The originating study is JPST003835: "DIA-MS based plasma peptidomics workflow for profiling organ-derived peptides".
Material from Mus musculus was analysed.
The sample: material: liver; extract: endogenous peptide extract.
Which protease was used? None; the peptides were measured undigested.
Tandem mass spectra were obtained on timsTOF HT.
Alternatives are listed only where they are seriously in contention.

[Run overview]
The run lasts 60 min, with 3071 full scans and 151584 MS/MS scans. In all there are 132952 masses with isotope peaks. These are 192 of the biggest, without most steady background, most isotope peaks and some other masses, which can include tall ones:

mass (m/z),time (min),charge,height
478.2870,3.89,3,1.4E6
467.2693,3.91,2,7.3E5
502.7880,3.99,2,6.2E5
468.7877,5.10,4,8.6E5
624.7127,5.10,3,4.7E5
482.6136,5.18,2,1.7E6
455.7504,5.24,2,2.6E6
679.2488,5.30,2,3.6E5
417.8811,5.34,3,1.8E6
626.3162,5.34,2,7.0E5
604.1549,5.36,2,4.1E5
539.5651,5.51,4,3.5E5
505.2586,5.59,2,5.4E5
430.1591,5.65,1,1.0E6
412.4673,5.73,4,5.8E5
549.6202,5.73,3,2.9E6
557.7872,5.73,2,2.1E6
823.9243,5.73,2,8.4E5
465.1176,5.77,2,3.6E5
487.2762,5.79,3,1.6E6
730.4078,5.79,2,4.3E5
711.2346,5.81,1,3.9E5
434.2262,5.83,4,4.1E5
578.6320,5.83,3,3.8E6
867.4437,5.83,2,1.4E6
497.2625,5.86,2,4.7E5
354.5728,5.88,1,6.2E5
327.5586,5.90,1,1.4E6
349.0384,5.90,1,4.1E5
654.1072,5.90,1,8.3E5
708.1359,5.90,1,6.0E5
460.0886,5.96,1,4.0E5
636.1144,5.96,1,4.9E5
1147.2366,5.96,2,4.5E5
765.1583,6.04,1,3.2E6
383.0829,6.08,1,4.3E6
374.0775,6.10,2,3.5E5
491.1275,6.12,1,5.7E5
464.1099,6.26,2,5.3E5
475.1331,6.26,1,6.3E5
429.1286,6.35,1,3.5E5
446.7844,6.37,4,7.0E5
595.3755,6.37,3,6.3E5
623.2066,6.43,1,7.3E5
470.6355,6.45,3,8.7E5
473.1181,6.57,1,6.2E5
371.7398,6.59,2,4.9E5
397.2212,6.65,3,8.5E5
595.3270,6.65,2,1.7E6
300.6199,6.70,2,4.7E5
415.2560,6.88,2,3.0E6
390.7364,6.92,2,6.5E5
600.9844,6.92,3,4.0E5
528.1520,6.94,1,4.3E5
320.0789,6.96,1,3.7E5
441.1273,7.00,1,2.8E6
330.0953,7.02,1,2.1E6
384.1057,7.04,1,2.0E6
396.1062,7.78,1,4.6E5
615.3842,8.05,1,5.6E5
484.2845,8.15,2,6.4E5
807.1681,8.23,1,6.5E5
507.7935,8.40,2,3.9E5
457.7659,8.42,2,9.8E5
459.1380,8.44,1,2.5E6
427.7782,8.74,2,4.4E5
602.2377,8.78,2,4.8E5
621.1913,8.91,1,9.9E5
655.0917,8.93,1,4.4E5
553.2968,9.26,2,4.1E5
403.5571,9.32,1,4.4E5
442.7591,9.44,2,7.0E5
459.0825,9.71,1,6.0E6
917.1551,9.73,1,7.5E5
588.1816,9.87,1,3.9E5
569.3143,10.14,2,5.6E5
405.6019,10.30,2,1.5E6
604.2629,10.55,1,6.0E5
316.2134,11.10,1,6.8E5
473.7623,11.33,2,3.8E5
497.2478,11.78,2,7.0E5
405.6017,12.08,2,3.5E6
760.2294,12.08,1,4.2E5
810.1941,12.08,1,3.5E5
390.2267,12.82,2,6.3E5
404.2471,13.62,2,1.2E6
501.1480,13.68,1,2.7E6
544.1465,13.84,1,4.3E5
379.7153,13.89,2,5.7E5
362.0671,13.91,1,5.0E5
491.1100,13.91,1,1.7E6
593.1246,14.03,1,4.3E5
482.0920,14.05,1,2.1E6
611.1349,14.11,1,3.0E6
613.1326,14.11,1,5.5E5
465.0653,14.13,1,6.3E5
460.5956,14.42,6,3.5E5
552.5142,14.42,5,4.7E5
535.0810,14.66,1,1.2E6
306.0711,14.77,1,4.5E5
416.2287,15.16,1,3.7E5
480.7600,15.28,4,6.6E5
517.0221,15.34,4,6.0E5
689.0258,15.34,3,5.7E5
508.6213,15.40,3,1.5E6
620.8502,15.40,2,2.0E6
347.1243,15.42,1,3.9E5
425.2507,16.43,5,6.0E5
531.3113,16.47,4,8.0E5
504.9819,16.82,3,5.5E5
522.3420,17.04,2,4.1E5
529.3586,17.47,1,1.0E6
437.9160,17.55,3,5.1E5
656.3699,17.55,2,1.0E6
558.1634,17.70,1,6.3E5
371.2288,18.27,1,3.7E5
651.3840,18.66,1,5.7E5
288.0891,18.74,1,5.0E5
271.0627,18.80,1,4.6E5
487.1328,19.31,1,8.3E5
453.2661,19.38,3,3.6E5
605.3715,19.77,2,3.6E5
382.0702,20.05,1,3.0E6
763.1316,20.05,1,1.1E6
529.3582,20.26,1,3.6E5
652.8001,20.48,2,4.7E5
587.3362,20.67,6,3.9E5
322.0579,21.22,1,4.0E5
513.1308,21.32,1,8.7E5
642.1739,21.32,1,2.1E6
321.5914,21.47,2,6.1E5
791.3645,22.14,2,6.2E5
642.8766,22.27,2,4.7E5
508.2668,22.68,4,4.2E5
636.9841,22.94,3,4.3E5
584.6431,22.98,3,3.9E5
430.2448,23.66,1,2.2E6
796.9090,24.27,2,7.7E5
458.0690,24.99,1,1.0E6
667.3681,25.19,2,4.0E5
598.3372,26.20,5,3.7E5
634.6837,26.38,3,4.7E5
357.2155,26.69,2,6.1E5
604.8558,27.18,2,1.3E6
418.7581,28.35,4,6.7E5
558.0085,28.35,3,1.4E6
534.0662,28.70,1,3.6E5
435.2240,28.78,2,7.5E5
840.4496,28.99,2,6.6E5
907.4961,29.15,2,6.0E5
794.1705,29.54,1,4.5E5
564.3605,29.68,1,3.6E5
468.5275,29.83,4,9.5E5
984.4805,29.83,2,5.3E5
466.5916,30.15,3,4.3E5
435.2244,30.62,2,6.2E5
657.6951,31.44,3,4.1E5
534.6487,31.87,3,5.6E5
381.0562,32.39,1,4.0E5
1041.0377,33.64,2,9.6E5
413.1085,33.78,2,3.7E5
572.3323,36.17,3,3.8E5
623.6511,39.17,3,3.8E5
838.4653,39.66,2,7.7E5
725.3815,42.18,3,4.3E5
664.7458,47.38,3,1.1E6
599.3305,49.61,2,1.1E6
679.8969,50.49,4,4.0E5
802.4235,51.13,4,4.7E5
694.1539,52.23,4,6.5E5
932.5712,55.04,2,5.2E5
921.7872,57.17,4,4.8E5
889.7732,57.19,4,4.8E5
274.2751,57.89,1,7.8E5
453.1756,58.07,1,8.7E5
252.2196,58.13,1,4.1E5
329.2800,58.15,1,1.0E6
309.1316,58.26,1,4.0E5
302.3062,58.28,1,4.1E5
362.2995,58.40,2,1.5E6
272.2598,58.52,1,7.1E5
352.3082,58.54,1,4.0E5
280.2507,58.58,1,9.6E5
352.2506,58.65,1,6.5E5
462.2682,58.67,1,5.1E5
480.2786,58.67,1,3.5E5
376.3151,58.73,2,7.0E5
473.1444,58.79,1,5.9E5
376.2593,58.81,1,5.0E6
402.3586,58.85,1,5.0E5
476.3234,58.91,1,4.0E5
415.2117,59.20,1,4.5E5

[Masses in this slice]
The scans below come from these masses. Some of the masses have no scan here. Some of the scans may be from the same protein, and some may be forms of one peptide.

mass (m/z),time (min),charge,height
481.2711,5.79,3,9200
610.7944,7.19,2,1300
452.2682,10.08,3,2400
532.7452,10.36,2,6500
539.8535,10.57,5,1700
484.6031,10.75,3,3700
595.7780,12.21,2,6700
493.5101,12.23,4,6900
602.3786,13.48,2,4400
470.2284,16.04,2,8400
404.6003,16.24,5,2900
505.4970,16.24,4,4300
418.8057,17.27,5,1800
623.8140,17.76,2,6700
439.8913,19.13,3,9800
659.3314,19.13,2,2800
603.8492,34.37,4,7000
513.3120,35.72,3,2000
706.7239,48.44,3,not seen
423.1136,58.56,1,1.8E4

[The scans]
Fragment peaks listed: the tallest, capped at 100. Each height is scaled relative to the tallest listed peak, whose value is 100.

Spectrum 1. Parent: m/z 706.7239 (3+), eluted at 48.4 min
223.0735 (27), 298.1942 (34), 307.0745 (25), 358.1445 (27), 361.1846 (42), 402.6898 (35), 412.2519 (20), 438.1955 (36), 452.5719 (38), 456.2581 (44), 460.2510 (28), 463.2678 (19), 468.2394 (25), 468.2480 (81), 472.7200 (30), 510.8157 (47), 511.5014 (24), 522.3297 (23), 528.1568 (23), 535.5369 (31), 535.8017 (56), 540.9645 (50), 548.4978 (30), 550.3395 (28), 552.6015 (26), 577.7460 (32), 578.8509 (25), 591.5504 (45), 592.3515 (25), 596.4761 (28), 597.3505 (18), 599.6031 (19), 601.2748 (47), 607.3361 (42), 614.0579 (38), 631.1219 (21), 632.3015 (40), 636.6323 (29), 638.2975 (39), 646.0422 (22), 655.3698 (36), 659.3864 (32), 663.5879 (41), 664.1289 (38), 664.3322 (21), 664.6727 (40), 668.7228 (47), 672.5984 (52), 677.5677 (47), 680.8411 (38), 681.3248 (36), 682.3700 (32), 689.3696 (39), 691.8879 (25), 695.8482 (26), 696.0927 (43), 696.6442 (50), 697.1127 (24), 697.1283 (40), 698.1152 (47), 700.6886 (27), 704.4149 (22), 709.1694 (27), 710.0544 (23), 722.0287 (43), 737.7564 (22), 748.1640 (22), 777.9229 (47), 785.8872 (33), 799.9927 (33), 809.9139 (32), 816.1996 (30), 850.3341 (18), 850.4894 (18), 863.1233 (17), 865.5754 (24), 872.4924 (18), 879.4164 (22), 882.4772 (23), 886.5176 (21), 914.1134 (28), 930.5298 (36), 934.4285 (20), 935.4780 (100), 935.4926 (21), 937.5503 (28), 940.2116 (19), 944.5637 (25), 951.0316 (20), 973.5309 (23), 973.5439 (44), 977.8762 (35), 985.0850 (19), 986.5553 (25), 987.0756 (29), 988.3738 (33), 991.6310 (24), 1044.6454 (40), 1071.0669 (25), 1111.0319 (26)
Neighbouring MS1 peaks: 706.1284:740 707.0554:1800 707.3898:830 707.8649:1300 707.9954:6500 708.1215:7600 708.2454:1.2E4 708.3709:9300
Plausible peptides: none found

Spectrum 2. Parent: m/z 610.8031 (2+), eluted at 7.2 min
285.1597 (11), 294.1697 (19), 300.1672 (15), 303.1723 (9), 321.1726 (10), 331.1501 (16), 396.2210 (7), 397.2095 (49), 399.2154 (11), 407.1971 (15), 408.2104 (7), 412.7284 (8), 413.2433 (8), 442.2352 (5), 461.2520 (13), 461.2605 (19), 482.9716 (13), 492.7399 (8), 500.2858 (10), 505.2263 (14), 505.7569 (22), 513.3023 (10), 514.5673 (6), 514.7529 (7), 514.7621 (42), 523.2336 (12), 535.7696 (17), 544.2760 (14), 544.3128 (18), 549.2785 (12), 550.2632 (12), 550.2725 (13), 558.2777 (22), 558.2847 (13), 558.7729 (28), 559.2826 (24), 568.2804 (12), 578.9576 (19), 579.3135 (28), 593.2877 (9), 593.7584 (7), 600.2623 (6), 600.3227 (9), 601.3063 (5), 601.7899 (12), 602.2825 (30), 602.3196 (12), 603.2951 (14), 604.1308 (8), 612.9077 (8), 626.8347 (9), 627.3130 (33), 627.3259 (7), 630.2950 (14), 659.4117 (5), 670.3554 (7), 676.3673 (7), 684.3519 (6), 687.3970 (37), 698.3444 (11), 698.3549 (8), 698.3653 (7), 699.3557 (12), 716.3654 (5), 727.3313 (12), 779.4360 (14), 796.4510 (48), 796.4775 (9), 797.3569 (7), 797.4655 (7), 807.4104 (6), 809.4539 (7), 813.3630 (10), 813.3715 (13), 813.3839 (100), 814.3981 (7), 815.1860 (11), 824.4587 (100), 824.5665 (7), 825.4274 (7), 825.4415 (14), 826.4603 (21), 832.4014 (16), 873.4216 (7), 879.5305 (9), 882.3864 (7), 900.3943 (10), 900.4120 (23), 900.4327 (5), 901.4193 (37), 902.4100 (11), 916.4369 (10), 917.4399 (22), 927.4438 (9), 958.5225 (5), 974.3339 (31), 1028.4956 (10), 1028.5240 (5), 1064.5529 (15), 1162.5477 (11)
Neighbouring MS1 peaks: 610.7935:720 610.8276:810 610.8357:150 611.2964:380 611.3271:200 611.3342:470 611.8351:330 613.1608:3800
Plausible peptides:
1. RHFWADSKSS (prob. 90%)
Protein: Cytochrome b5 type B (Cyb5b, Q9CQX2)
Ion assignments:
- 294.1697: b2
- 303.1723: y3-H2O
- 321.1726: y3
- 407.1971: b6++
- 408.2104: y4
- 413.2433: a3
- 505.2263: y5-H2O
- 505.7569: b8-H2O++
- 514.7529: b8++
- 523.2336: y5
- 558.2777: b9++
- 601.7899: parent-H2O++
- 602.2825: parent-NH3++
- 627.3130: b4
- 670.3554: a5
- 698.3549: b5
- 813.3839: b6
- 882.3864: b7-H2O
- 900.4120: b7
- 1028.4956: b8

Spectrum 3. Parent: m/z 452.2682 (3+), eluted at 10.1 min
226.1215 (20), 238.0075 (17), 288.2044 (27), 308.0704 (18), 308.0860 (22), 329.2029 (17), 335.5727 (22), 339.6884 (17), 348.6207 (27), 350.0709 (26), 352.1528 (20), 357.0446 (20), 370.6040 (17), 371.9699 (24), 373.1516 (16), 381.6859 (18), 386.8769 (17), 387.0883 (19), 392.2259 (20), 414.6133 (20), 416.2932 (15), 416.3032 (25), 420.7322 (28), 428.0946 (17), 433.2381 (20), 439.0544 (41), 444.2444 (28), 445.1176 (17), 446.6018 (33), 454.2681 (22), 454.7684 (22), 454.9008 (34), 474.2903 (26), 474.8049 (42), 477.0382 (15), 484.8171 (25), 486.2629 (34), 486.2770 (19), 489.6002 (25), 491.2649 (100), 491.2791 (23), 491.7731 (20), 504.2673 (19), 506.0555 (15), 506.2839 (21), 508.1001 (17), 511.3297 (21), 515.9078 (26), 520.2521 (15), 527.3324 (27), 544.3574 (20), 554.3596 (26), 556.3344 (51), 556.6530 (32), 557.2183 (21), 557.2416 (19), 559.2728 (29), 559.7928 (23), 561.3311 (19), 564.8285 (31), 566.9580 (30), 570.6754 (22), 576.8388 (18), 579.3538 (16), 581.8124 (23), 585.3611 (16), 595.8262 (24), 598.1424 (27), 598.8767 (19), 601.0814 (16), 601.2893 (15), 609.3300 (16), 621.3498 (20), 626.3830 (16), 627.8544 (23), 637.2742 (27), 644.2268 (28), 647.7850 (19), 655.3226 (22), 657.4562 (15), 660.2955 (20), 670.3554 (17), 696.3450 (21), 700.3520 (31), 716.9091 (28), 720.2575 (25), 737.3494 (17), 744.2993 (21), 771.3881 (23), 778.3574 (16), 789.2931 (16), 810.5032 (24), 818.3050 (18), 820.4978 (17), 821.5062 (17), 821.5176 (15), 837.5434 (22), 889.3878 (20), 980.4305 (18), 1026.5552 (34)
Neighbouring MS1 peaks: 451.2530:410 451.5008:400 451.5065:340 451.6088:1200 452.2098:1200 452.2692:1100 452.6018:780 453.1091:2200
Plausible peptides:
1. DKYKYIQKLR (prob. 90%)
Protein: Alpha-aminoadipic semialdehyde synthase, mitochondrial (Aass, Q99K67)
Ion assignments:
- 226.1215: b2-H2O
- 288.2044: y2
- 416.2932: y3
- 474.8049: y7++
- 527.3324: y4-NH3
- 544.3574: y4
- 556.3344: y8++
- 820.4978: y6
- 821.5062: y6 M+1

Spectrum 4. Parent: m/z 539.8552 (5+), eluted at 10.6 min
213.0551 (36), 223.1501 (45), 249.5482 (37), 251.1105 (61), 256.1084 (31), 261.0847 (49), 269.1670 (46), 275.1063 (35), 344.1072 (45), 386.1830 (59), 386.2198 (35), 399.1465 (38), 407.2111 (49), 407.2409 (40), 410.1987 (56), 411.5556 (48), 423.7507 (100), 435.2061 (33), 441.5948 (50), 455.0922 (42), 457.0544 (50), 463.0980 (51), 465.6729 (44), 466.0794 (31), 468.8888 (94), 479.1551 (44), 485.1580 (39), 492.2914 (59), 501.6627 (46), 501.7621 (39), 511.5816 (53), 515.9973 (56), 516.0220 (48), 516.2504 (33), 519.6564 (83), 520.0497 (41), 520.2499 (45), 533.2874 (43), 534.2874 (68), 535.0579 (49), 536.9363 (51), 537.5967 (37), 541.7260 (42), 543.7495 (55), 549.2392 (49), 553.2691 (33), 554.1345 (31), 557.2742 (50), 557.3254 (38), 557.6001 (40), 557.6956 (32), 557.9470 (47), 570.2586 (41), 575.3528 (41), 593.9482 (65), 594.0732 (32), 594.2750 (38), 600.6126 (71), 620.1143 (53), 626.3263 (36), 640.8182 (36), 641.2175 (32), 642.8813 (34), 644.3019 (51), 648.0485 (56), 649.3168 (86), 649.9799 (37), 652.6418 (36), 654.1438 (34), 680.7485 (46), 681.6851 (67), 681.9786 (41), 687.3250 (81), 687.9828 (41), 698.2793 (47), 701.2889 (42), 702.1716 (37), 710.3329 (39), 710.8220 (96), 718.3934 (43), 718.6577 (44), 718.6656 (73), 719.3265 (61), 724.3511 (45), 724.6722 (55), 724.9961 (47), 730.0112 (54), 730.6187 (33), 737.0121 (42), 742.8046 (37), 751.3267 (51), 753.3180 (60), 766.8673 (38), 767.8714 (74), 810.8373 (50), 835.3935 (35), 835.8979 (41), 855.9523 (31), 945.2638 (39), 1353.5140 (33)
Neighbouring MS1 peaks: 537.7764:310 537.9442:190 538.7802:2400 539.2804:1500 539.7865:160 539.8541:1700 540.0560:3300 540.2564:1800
Plausible peptides:
1. TKDYQDFQHLDNDNDHHQLRR (prob. 90%)
Protein: Asialoglycoprotein receptor 1 (Asgr1, P34927)
Ion assignments:
- 423.7507: y6++
- 511.5816: y12+++
- 557.2742: y13+++
- 644.3019: y10-NH3++
- 687.3250: y16+++
- 710.3329: y11++
- 730.0112: y17+++
- 751.3267: b6
- 766.8673: y12++
- 810.8373: b13++
- 835.3935: y13++
- 835.8979: y13++ M+1

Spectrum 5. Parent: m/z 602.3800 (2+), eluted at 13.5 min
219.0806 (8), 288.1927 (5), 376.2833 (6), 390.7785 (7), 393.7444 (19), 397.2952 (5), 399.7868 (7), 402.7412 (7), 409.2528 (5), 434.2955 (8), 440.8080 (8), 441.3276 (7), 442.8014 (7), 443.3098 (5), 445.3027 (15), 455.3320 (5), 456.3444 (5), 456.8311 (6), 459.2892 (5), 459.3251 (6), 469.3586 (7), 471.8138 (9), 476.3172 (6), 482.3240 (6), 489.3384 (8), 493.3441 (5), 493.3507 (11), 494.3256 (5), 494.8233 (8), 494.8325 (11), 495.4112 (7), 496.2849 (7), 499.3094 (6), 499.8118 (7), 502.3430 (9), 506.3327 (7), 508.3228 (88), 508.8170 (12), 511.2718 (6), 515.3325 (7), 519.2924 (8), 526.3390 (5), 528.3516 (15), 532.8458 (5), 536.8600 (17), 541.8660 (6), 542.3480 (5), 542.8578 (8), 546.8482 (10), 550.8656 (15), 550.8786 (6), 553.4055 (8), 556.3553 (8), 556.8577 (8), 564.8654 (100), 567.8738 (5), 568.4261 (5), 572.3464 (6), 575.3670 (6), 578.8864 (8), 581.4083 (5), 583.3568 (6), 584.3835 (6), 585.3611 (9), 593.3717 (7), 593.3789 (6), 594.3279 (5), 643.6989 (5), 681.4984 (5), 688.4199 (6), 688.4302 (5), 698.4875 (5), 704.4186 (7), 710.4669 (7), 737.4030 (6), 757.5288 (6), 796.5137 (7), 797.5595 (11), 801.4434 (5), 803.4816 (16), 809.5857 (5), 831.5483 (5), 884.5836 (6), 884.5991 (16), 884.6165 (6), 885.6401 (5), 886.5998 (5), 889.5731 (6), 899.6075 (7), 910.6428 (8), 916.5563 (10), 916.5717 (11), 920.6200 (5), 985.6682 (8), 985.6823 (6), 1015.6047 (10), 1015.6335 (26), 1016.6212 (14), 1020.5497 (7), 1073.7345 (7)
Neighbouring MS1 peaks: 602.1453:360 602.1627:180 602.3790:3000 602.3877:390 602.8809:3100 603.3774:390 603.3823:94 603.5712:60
Plausible peptides:
1. MSTKKKVLVLG (prob. 99%)
Protein: Alpha-aminoadipic semialdehyde synthase, mitochondrial (Aass, Q99K67)
Ion assignments:
- 219.0806: b2
- 288.1927: y3
- 493.3441: y9++
- 499.8118: b9-NH3++
- 508.3228: b9++
- 528.3516: y10-NH3++
- 536.8600: y10++
- 556.3553: b10-NH3++
- 556.8577: b10-NH3++ M+1
- 564.8654: b10++
- 593.3717: parent-H2O++
- 704.4186: b6
- 803.4816: b7
- 916.5717: b8
- 985.6823: y9
- 1015.6335: b9

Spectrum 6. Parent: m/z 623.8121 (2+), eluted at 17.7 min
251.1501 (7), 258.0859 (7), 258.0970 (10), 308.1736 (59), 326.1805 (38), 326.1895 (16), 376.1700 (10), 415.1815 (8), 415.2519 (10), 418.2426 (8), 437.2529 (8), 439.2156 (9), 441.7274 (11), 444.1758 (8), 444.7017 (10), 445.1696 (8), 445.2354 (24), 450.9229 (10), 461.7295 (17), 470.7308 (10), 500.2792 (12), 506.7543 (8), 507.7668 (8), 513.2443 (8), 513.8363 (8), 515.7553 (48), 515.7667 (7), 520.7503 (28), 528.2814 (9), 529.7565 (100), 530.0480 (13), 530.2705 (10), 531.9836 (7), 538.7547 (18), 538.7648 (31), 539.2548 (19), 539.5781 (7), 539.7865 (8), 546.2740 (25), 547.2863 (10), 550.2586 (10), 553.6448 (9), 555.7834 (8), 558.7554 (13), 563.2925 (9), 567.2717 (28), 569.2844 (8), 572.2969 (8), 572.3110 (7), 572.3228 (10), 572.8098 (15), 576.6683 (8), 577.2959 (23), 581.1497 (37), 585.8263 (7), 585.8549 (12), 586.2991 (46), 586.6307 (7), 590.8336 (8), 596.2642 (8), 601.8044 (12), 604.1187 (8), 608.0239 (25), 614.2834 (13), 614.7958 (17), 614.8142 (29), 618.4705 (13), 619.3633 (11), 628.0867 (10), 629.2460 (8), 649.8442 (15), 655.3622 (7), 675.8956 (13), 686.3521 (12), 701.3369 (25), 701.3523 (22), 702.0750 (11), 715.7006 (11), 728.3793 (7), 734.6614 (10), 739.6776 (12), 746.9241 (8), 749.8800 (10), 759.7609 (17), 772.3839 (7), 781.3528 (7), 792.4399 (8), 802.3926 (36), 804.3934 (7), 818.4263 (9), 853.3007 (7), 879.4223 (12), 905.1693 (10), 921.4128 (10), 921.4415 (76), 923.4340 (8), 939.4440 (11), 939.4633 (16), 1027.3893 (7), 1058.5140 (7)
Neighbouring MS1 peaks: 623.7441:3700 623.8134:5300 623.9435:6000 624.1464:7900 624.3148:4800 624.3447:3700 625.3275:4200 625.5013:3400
Plausible peptides:
1. LGHHTPFMHLG (prob. 99%)
Protein: Alpha-aminoadipic semialdehyde synthase, mitochondrial (Aass, Q99K67)
Ion assignments:
- 308.1736: b3
- 326.1805: y3
- 376.1700: int(PFM)
- 439.2156: y4-H2O
- 445.2354: b4
- 520.7503: b9-H2O++
- 529.7565: b9++
- 538.7547: y9++
- 539.2548: y9++ M+1
- 546.2740: b5
- 567.2717: y10++
- 577.2959: b10-H2O++
- 586.2991: b10++
- 614.8142: parent-H2O++
- 701.3369: y6
- 772.3839: b7-H2O
- 802.3926: y7
- 921.4415: b8
- 939.4440: y8
- 1058.5140: b9

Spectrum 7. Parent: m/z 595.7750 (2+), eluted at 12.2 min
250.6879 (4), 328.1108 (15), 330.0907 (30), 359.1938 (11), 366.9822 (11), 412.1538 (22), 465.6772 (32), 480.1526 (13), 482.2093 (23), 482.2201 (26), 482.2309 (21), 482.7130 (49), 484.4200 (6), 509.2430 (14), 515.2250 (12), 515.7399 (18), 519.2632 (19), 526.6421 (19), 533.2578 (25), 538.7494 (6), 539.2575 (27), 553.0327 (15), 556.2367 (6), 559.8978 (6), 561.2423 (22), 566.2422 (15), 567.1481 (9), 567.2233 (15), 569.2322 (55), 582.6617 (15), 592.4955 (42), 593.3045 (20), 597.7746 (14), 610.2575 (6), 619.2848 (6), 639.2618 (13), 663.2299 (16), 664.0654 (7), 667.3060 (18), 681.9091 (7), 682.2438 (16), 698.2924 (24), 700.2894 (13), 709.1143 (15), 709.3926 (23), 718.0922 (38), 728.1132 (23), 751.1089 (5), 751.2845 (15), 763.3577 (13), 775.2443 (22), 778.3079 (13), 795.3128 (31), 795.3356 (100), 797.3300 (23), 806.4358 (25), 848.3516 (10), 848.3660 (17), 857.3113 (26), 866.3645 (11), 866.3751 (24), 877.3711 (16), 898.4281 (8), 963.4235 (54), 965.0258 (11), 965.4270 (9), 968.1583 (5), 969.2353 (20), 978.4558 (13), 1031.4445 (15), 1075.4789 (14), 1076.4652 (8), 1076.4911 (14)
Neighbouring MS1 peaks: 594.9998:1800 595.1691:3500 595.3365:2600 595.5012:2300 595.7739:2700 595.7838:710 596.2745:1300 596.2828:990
Plausible peptides:
1. GGLPAPEHSDNP (prob. 95%)
Protein: Alpha-aminoadipic semialdehyde synthase, mitochondrial (Aass, Q99K67)
Ion assignments:
- 328.1108: y3-NH3
- 482.2093: y9++
- 538.7494: y10++
- 569.2322: y5
- 619.2848: int(PAPEHS)
- 778.3079: y7-NH3
- 795.3356: y7
- 848.3516: y8-H2O
- 866.3645: y8
- 963.4235: y9
- 1075.4789: b11
- 1076.4911: y10

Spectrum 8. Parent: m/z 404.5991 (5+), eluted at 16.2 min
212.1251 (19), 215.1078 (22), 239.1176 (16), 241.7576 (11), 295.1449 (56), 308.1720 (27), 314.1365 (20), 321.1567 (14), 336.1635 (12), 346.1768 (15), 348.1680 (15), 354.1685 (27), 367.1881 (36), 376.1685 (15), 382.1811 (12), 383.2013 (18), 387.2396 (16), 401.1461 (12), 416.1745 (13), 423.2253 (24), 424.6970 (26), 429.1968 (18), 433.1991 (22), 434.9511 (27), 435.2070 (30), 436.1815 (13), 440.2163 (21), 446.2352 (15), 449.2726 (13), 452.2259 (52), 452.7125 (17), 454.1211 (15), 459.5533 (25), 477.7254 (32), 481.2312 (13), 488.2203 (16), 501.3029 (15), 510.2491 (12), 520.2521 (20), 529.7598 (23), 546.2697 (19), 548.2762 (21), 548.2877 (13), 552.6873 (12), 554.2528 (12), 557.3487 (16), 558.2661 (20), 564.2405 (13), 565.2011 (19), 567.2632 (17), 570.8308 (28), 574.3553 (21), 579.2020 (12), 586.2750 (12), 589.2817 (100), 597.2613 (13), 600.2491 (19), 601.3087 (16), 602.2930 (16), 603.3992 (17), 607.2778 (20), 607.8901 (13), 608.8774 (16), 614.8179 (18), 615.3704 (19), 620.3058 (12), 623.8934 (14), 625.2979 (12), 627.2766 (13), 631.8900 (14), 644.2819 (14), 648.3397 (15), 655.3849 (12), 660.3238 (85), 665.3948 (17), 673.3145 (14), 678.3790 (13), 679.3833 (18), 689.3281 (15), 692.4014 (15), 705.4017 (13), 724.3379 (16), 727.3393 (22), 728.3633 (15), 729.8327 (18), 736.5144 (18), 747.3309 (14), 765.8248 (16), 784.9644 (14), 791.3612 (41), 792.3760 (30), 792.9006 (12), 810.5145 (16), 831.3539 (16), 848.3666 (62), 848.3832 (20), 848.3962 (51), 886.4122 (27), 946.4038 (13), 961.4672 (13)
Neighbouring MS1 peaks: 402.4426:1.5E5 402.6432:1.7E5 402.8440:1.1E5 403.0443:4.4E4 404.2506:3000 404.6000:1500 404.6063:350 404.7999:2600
Relative to scan 6, the neutral mass is about 772.35 Da heavier. Shared peaks include that scan's b3, b5 and b9++.
Plausible peptides:
1. LGHHTPFMHLGMAHNYR (prob. 99%)
Protein: Alpha-aminoadipic semialdehyde synthase, mitochondrial (Aass, Q99K67)
Ion assignments:
- 295.1449: y4++
- 308.1720: b3
- 321.1567: y8+++
- 346.1768: int(TPF)
- 376.1685: int(PFM)
- 416.1745: y7-NH3++
- 424.6970: y7++
- 435.2070: y3-NH3
- 452.2259: y3
- 459.5533: y11+++
- 481.2312: y8++
- 529.7598: b9++
- 546.2697: b5
- 589.2817: y4
- 614.8179: b11++
- 660.3238: y5
- 791.3612: y6
- 831.3539: y7-NH3
- 848.3832: y7
- 961.4672: y8

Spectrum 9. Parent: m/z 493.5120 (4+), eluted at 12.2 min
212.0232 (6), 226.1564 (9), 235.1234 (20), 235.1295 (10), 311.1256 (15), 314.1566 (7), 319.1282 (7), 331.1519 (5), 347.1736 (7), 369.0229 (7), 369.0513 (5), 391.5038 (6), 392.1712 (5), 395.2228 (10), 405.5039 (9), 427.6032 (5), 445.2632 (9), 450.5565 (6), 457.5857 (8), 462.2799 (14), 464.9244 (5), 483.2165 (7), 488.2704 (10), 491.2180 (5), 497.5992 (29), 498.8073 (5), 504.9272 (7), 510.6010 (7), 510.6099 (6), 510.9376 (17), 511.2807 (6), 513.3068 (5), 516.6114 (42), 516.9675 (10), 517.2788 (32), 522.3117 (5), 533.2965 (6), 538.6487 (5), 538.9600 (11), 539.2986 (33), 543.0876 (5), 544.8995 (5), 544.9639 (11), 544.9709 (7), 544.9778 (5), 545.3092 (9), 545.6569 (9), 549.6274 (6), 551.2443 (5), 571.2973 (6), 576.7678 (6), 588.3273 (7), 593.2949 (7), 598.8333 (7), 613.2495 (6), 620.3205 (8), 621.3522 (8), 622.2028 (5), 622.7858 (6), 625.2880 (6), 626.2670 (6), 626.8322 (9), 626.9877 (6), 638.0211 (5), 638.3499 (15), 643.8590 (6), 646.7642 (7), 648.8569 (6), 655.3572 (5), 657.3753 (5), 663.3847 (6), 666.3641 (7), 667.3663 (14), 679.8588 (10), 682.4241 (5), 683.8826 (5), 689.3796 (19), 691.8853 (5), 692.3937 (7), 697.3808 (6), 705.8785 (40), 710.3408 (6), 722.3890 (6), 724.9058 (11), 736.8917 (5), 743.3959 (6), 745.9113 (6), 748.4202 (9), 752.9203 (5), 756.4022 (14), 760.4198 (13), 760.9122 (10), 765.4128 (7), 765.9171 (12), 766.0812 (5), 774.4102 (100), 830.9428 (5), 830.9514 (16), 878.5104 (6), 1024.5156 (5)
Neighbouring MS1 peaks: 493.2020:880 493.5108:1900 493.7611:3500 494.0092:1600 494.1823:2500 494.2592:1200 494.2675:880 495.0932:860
Plausible peptides:
1. HPKTKAFITHGGTNGIYE (prob. 90%)
Protein: UDP-glucuronosyltransferase 2A3 (Ugt2a3, Q8BWQ1)
Ion assignments:
- 235.1234: b2
- 311.1256: y2
- 462.2799: b8++
- 497.5992: b14+++
- 516.6114: b15+++
- 638.3499: b12++
- 663.3847: b6
- 679.8588: b13-H2O++
- 736.8917: b14-H2O++
- 745.9113: b14++
- 765.4128: b15-H2O++
- 765.9171: b15-H2O++ M+1
- 774.4102: b15++
- 830.9514: b16++

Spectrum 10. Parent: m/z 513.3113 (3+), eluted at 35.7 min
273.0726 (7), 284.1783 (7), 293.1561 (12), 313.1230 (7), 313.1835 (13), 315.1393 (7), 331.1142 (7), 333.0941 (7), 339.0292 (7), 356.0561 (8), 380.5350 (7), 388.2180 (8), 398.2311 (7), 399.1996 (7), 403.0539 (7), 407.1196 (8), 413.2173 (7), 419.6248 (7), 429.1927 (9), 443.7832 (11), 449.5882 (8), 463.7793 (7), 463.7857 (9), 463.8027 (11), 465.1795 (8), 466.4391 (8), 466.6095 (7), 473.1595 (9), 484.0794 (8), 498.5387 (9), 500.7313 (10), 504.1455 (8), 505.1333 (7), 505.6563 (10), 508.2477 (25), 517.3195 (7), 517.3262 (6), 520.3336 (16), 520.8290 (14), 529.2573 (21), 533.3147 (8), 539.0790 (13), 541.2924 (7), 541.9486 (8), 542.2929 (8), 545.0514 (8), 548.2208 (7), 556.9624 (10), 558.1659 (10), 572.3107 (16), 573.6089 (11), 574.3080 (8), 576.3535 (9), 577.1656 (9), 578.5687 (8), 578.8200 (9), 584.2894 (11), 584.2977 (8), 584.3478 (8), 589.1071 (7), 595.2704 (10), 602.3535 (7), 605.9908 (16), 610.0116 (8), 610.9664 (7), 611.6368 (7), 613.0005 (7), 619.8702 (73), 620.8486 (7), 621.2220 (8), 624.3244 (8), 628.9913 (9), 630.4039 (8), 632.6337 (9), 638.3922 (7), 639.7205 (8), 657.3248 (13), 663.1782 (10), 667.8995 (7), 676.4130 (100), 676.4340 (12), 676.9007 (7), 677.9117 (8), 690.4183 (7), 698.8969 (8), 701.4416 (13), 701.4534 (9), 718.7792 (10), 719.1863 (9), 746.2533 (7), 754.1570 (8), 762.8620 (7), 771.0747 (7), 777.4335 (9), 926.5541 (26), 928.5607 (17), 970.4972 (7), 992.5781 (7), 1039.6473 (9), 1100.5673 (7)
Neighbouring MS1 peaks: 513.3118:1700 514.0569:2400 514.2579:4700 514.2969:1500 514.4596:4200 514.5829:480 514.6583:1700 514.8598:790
Plausible peptides:
1. SVLAQIPQKVLWR (prob. 99%)
Protein: UDP-glucuronosyltransferase 2A3 (Ugt2a3, Q8BWQ1)
Ion assignments:
- 313.1835: int(LAQ)
- 463.7793: y7++
- 584.3478: y9++
- 619.8702: y10++
- 667.8995: y11-NH3++
- 676.4130: y11++
- 701.4416: y5
- 926.5541: y7
- 1039.6473: y8

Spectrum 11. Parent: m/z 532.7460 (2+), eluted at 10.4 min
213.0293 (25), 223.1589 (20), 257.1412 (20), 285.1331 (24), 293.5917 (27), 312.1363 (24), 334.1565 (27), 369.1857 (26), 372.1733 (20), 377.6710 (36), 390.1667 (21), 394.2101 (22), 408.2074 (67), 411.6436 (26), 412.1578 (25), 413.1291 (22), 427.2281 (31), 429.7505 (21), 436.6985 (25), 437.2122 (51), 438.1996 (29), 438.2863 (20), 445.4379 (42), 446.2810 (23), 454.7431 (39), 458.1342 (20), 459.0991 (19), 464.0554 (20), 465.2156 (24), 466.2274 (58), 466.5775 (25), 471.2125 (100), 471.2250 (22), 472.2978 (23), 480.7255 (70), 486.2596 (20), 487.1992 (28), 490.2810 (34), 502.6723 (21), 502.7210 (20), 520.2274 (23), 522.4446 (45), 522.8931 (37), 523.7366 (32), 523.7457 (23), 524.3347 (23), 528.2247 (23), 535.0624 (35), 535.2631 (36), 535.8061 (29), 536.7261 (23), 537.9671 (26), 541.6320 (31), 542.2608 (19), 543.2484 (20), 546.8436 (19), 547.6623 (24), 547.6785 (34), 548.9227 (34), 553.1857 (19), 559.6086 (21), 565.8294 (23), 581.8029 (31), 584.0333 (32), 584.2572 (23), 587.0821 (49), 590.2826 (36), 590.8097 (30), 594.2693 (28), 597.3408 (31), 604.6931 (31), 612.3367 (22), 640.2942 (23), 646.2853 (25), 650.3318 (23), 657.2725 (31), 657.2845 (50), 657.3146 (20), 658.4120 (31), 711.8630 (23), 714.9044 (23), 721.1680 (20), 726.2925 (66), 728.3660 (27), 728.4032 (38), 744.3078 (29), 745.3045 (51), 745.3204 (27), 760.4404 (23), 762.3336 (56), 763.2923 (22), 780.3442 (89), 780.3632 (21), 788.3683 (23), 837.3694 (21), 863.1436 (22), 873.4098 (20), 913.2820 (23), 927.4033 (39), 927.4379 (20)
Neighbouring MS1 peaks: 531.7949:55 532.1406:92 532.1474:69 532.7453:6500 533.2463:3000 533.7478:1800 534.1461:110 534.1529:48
Compared with scan 2, this peptide measures about 156.11 Da lighter. Recurring here: scan 2's y4. Moved by the same mass, divided by the ion's charge: that scan's b6 to 657.2725 (b5 here), b7 to 744.3078 (b6 here), b8++ to 436.6985 (b7++ here).
Plausible peptides:
1. HFWADSKSS (prob. 99%)
Protein: Cytochrome b5 type B (Cyb5b, Q9CQX2)
Ion assignments:
- 257.1412: a2
- 285.1331: b2
- 408.2074: y4
- 436.6985: b7++
- 471.2125: b3
- 523.7366: parent-H2O++
- 594.2693: y6
- 657.2725: b5
- 726.2925: b6-H2O
- 744.3078: b6
- 762.3336: y7-H2O
- 780.3442: y7

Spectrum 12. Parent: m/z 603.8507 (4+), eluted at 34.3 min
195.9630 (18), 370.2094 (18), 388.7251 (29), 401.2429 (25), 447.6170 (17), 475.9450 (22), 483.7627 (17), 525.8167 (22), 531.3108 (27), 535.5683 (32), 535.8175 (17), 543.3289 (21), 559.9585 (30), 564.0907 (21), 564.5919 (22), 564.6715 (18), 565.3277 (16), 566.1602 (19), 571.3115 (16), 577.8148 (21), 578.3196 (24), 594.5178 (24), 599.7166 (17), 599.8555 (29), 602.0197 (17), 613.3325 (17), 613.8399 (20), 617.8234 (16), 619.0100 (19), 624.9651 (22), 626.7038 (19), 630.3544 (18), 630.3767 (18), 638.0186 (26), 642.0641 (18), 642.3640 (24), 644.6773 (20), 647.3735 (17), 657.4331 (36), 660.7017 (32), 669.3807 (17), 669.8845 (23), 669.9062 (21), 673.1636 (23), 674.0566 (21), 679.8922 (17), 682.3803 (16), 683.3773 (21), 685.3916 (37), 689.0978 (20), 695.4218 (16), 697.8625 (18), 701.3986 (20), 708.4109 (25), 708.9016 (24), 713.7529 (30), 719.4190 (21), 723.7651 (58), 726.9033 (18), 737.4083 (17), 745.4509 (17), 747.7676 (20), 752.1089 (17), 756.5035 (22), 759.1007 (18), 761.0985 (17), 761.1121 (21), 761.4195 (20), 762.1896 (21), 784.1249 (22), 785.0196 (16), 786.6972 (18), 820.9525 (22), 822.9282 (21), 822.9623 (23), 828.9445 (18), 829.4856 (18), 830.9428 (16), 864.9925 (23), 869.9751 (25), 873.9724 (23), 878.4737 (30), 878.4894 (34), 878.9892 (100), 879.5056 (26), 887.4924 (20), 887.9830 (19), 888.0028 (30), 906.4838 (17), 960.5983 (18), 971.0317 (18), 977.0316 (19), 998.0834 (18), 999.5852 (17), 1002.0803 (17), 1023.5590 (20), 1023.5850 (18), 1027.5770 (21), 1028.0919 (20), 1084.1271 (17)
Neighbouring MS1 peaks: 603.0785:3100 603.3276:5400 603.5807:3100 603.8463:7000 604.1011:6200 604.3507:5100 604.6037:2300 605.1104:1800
Plausible peptides:
1. GTLRYKGYSKALNGFVKLGLIN (prob. 99%)
Protein: Alpha-aminoadipic semialdehyde synthase, mitochondrial (Aass, Q99K67)
Ion assignments:
- 388.7251: b7++
- 565.3277: y16+++
- 577.8148: b10++
- 578.3196: b10++ M+1
- 613.3325: b11++
- 613.8399: b11++ M+1
- 657.4331: y6
- 669.8845: b12++
- 685.3916: b19+++
- 701.3986: b6-H2O
- 719.4190: b6
- 726.9033: b13++
- 752.1089: y20+++
- 756.5035: y7
- 828.9445: b15++
- 869.9751: b16-NH3++
- 878.4737: b16++
- 960.5983: y9
- 1027.5770: b19++
- 1084.1271: b20++

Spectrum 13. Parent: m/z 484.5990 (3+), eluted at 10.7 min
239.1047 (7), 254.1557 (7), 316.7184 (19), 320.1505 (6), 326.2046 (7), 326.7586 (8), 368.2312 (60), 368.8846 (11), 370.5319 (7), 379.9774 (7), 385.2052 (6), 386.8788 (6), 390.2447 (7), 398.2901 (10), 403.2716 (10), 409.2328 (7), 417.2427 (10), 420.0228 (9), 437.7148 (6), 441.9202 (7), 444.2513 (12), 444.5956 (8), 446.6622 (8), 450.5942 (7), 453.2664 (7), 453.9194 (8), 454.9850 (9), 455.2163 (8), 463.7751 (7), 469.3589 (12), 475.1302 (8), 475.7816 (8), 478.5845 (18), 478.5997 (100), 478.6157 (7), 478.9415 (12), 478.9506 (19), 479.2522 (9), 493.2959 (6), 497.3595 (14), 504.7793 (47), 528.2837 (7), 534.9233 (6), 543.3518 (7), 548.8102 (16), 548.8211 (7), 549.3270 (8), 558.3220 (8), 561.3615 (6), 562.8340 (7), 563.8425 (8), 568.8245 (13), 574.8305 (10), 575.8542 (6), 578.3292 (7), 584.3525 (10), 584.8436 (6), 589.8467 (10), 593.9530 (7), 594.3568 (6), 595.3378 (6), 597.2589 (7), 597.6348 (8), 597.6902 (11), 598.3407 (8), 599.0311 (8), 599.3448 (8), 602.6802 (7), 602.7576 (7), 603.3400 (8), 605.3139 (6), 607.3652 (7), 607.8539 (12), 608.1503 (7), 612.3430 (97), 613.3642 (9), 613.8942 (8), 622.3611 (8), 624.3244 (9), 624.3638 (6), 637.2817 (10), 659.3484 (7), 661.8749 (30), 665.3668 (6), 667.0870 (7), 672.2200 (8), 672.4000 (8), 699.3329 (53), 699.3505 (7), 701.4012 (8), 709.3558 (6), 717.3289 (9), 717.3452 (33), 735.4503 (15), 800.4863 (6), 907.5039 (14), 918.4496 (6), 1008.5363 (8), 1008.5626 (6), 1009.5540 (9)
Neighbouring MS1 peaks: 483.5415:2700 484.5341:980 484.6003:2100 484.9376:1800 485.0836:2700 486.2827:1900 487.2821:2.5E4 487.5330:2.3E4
Plausible peptides:
1. EVSKTGDLRKVYG (prob. 99%)
Protein: Alpha-aminoadipic semialdehyde synthase, mitochondrial (Aass, Q99K67)
Ion assignments:
- 239.1047: y2
- 368.2312: y6++
- 398.2901: int(LRK)
- 444.2513: b4
- 478.5997: parent-H2O+++
- 497.3595: int(LRKV)
- 504.7793: y9++
- 548.8102: b10-H2O++
- 568.8245: y10++
- 598.3407: b11-H2O++
- 603.3400: y11-H2O++
- 612.3430: y11++
- 622.3611: y5
- 661.8749: y12++
- 699.3329: b7-H2O
- 717.3452: b7
- 735.4503: y6
- 907.5039: y8
- 1008.5363: y9

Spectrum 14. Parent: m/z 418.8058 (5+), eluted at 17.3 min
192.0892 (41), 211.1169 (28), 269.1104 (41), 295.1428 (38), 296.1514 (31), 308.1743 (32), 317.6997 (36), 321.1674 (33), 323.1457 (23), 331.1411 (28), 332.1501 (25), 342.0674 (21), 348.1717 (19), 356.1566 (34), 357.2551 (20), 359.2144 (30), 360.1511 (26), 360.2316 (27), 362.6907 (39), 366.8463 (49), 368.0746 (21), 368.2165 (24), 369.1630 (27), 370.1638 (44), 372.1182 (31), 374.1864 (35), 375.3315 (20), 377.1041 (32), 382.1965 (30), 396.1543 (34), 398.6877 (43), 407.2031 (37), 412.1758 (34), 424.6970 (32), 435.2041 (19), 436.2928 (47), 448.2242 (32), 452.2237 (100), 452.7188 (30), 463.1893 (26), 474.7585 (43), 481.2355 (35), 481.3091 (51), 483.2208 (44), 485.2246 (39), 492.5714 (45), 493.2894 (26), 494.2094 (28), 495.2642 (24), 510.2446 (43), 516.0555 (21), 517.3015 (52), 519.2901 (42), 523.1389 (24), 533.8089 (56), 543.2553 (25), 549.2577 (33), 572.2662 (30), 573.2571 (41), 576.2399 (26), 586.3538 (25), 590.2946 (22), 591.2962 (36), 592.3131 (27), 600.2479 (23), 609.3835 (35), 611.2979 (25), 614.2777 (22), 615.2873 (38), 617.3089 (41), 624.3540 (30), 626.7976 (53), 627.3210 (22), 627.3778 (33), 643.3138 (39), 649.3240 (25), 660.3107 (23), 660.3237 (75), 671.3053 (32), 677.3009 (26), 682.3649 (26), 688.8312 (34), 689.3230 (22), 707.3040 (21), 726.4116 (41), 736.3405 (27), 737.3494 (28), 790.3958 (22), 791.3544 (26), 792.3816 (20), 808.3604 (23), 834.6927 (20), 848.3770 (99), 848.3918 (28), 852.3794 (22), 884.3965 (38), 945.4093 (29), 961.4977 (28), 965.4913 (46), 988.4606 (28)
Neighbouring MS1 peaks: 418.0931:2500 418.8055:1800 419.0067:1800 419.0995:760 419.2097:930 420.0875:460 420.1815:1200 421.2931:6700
Relative to scan 8, the neutral mass is about 71.03 Da heavier. Shared peaks include that scan's y3, y4++, y5, y6, y7, y7++ and y8++. Shifted by that mass: that scan's b5 to 617.3089 (b6 here).
Plausible peptides:
1. ALGHHTPFMHLGMAHNYR (prob. 99%)
Protein: Alpha-aminoadipic semialdehyde synthase, mitochondrial (Aass, Q99K67)
Ion assignments:
- 295.1428: y4++
- 366.8463: y9+++
- 424.6970: y7++
- 435.2041: y3-NH3
- 452.2237: y3
- 481.2355: y8++
- 572.2662: y4-NH3
- 615.2873: y10++
- 617.3089: b6
- 660.3237: y5
- 688.8312: y11++
- 737.3494: y12++
- 791.3544: y6
- 848.3770: y7

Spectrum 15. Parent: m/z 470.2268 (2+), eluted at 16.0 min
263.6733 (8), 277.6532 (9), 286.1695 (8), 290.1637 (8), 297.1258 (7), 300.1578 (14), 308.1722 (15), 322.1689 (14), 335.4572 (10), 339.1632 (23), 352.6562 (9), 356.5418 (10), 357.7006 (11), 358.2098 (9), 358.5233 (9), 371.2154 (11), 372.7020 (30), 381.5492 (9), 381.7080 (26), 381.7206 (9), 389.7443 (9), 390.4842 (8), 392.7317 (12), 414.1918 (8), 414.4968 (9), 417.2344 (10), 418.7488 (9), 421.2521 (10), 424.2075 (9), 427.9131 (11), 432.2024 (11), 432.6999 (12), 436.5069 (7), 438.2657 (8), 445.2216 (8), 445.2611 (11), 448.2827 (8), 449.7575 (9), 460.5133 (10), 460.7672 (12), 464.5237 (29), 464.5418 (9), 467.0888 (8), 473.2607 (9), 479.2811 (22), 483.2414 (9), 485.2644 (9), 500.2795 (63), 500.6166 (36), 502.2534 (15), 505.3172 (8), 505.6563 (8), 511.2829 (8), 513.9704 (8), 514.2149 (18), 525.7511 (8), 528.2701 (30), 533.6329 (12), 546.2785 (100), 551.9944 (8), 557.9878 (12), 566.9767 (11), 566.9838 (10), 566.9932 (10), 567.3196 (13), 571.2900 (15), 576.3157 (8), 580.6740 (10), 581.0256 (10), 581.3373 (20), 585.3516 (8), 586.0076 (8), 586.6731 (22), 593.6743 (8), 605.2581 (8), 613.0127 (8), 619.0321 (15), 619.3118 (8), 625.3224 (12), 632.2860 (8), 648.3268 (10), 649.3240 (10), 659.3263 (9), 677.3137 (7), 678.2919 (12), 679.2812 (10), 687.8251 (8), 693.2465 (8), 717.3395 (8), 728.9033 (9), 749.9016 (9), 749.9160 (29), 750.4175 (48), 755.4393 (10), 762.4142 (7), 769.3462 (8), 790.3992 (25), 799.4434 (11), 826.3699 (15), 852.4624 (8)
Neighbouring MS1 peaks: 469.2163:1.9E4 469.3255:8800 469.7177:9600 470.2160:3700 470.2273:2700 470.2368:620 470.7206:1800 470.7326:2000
Compared with scan 6, the neutral mass is about 307.17 Da lighter. Shared peaks include scan 6's b3 and b5. Moved by the same mass: that scan's y8 to 632.2860 (y5 here).
Plausible peptides:
1. LGHHTPFM (prob. 99%)
Protein: Alpha-aminoadipic semialdehyde synthase, mitochondrial (Aass, Q99K67)
Ion assignments:
- 290.1637: b3-H2O
- 297.1258: y2
- 308.1722: b3
- 322.1689: b6++
- 528.2701: b5-H2O
- 546.2785: b5
- 625.3224: b6-H2O
- 632.2860: y5
- 769.3462: y6
- 790.3992: b7
- 826.3699: y7

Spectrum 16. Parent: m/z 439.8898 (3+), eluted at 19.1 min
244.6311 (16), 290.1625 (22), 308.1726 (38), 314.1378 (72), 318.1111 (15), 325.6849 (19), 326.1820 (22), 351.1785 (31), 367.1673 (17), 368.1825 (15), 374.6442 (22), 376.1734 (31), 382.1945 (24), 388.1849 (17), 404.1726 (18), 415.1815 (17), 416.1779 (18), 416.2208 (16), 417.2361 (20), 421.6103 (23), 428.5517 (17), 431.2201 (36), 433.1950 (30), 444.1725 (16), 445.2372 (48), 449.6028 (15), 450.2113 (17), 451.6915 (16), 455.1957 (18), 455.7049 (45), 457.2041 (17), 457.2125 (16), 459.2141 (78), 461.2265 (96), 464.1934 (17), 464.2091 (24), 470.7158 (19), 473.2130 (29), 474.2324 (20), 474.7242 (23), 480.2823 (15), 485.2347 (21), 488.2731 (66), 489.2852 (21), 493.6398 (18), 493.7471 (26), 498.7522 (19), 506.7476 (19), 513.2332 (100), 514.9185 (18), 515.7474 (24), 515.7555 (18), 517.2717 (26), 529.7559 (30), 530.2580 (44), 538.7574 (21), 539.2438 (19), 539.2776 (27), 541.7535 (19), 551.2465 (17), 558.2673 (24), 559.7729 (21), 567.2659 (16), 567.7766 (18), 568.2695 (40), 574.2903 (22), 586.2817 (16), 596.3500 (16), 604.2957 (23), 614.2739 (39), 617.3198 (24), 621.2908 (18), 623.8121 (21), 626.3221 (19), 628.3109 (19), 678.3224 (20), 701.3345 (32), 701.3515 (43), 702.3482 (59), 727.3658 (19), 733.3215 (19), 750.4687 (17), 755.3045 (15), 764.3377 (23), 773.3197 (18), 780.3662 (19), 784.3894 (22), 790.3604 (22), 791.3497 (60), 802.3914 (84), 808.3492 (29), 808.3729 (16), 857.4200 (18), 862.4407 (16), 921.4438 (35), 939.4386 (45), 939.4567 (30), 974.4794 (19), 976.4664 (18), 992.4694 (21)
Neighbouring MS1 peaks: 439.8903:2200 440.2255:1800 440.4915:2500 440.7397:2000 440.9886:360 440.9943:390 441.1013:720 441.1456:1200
Relative to scan 6, the neutral mass is about 71.04 Da heavier. Shared peaks include that scan's y3, y6, y7, y8, y9++ and y10++. Moved by the same mass: scan 6's b5 to 617.3198 (b6 here), b8 to 992.4694 (b9 here).
Plausible peptides:
1. ALGHHTPFMHLG (prob. 99%)
Protein: Alpha-aminoadipic semialdehyde synthase, mitochondrial (Aass, Q99K67)
Ion assignments:
- 308.1726: y3-H2O
- 326.1820: y3
- 351.1785: y6++
- 376.1734: int(HHT)
- 416.1779: int(FMH)
- 431.2201: b8++
- 433.1950: int(GHHT)
- 461.2265: y8-H2O++
- 529.7559: y9-H2O++
- 538.7574: y9++
- 558.2673: y10-H2O++
- 567.2659: y10++
- 604.2957: y5
- 617.3198: b6
- 623.8121: y11++
- 701.3515: y6
- 784.3894: y7-H2O
- 802.3914: y7
- 921.4438: y8-H2O
- 939.4567: y8
- 974.4794: b9-H2O
- 992.4694: b9

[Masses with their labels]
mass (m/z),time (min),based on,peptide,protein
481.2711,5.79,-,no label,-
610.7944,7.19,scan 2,RHFWADSKSS,Cyb5b
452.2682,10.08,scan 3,DKYKYIQKLR,Aass
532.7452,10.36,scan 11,HFWADSKSS,Cyb5b
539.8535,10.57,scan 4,TKDYQDFQHLDNDNDHHQLRR,Asgr1
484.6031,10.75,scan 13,EVSKTGDLRKVYG,Aass
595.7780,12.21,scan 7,GGLPAPEHSDNP,Aass
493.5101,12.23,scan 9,HPKTKAFITHGGTNGIYE,Ugt2a3
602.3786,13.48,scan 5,MSTKKKVLVLG,Aass
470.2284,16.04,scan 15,LGHHTPFM,Aass
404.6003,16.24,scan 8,LGHHTPFMHLGMAHNYR,Aass
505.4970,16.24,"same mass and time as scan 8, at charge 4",LGHHTPFMHLGMAHNYR,Aass
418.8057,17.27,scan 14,ALGHHTPFMHLGMAHNYR,Aass
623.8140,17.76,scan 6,LGHHTPFMHLG,Aass
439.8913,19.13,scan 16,ALGHHTPFMHLG,Aass
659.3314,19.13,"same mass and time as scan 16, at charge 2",ALGHHTPFMHLG,Aass
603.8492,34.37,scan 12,GTLRYKGYSKALNGFVKLGLIN,Aass
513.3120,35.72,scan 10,SVLAQIPQKVLWR,Ugt2a3
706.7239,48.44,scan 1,no label,-
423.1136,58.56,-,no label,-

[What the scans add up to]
- Scans 2 and 11: 2 peptides of Cytochrome b5 type B (Cyb5b, Q9CQX2). These scans cover residues 137-146 of its 146 residues.
- Scans 3, 5, 6, 7, 8, 12, 13, 14, 15 and 16: 10 peptides of Alpha-aminoadipic semialdehyde synthase, mitochondrial (Aass, Q99K67). These scans cover residues 172-189, 250-262, 457-466, 477-487, 634-645 and 723-744 of its 926 residues.
- Scans 9 and 10: 2 peptides of UDP-glucuronosyltransferase 2A3 (Ugt2a3, Q8BWQ1). These scans cover residues 326-338 and 365-382 of its 534 residues.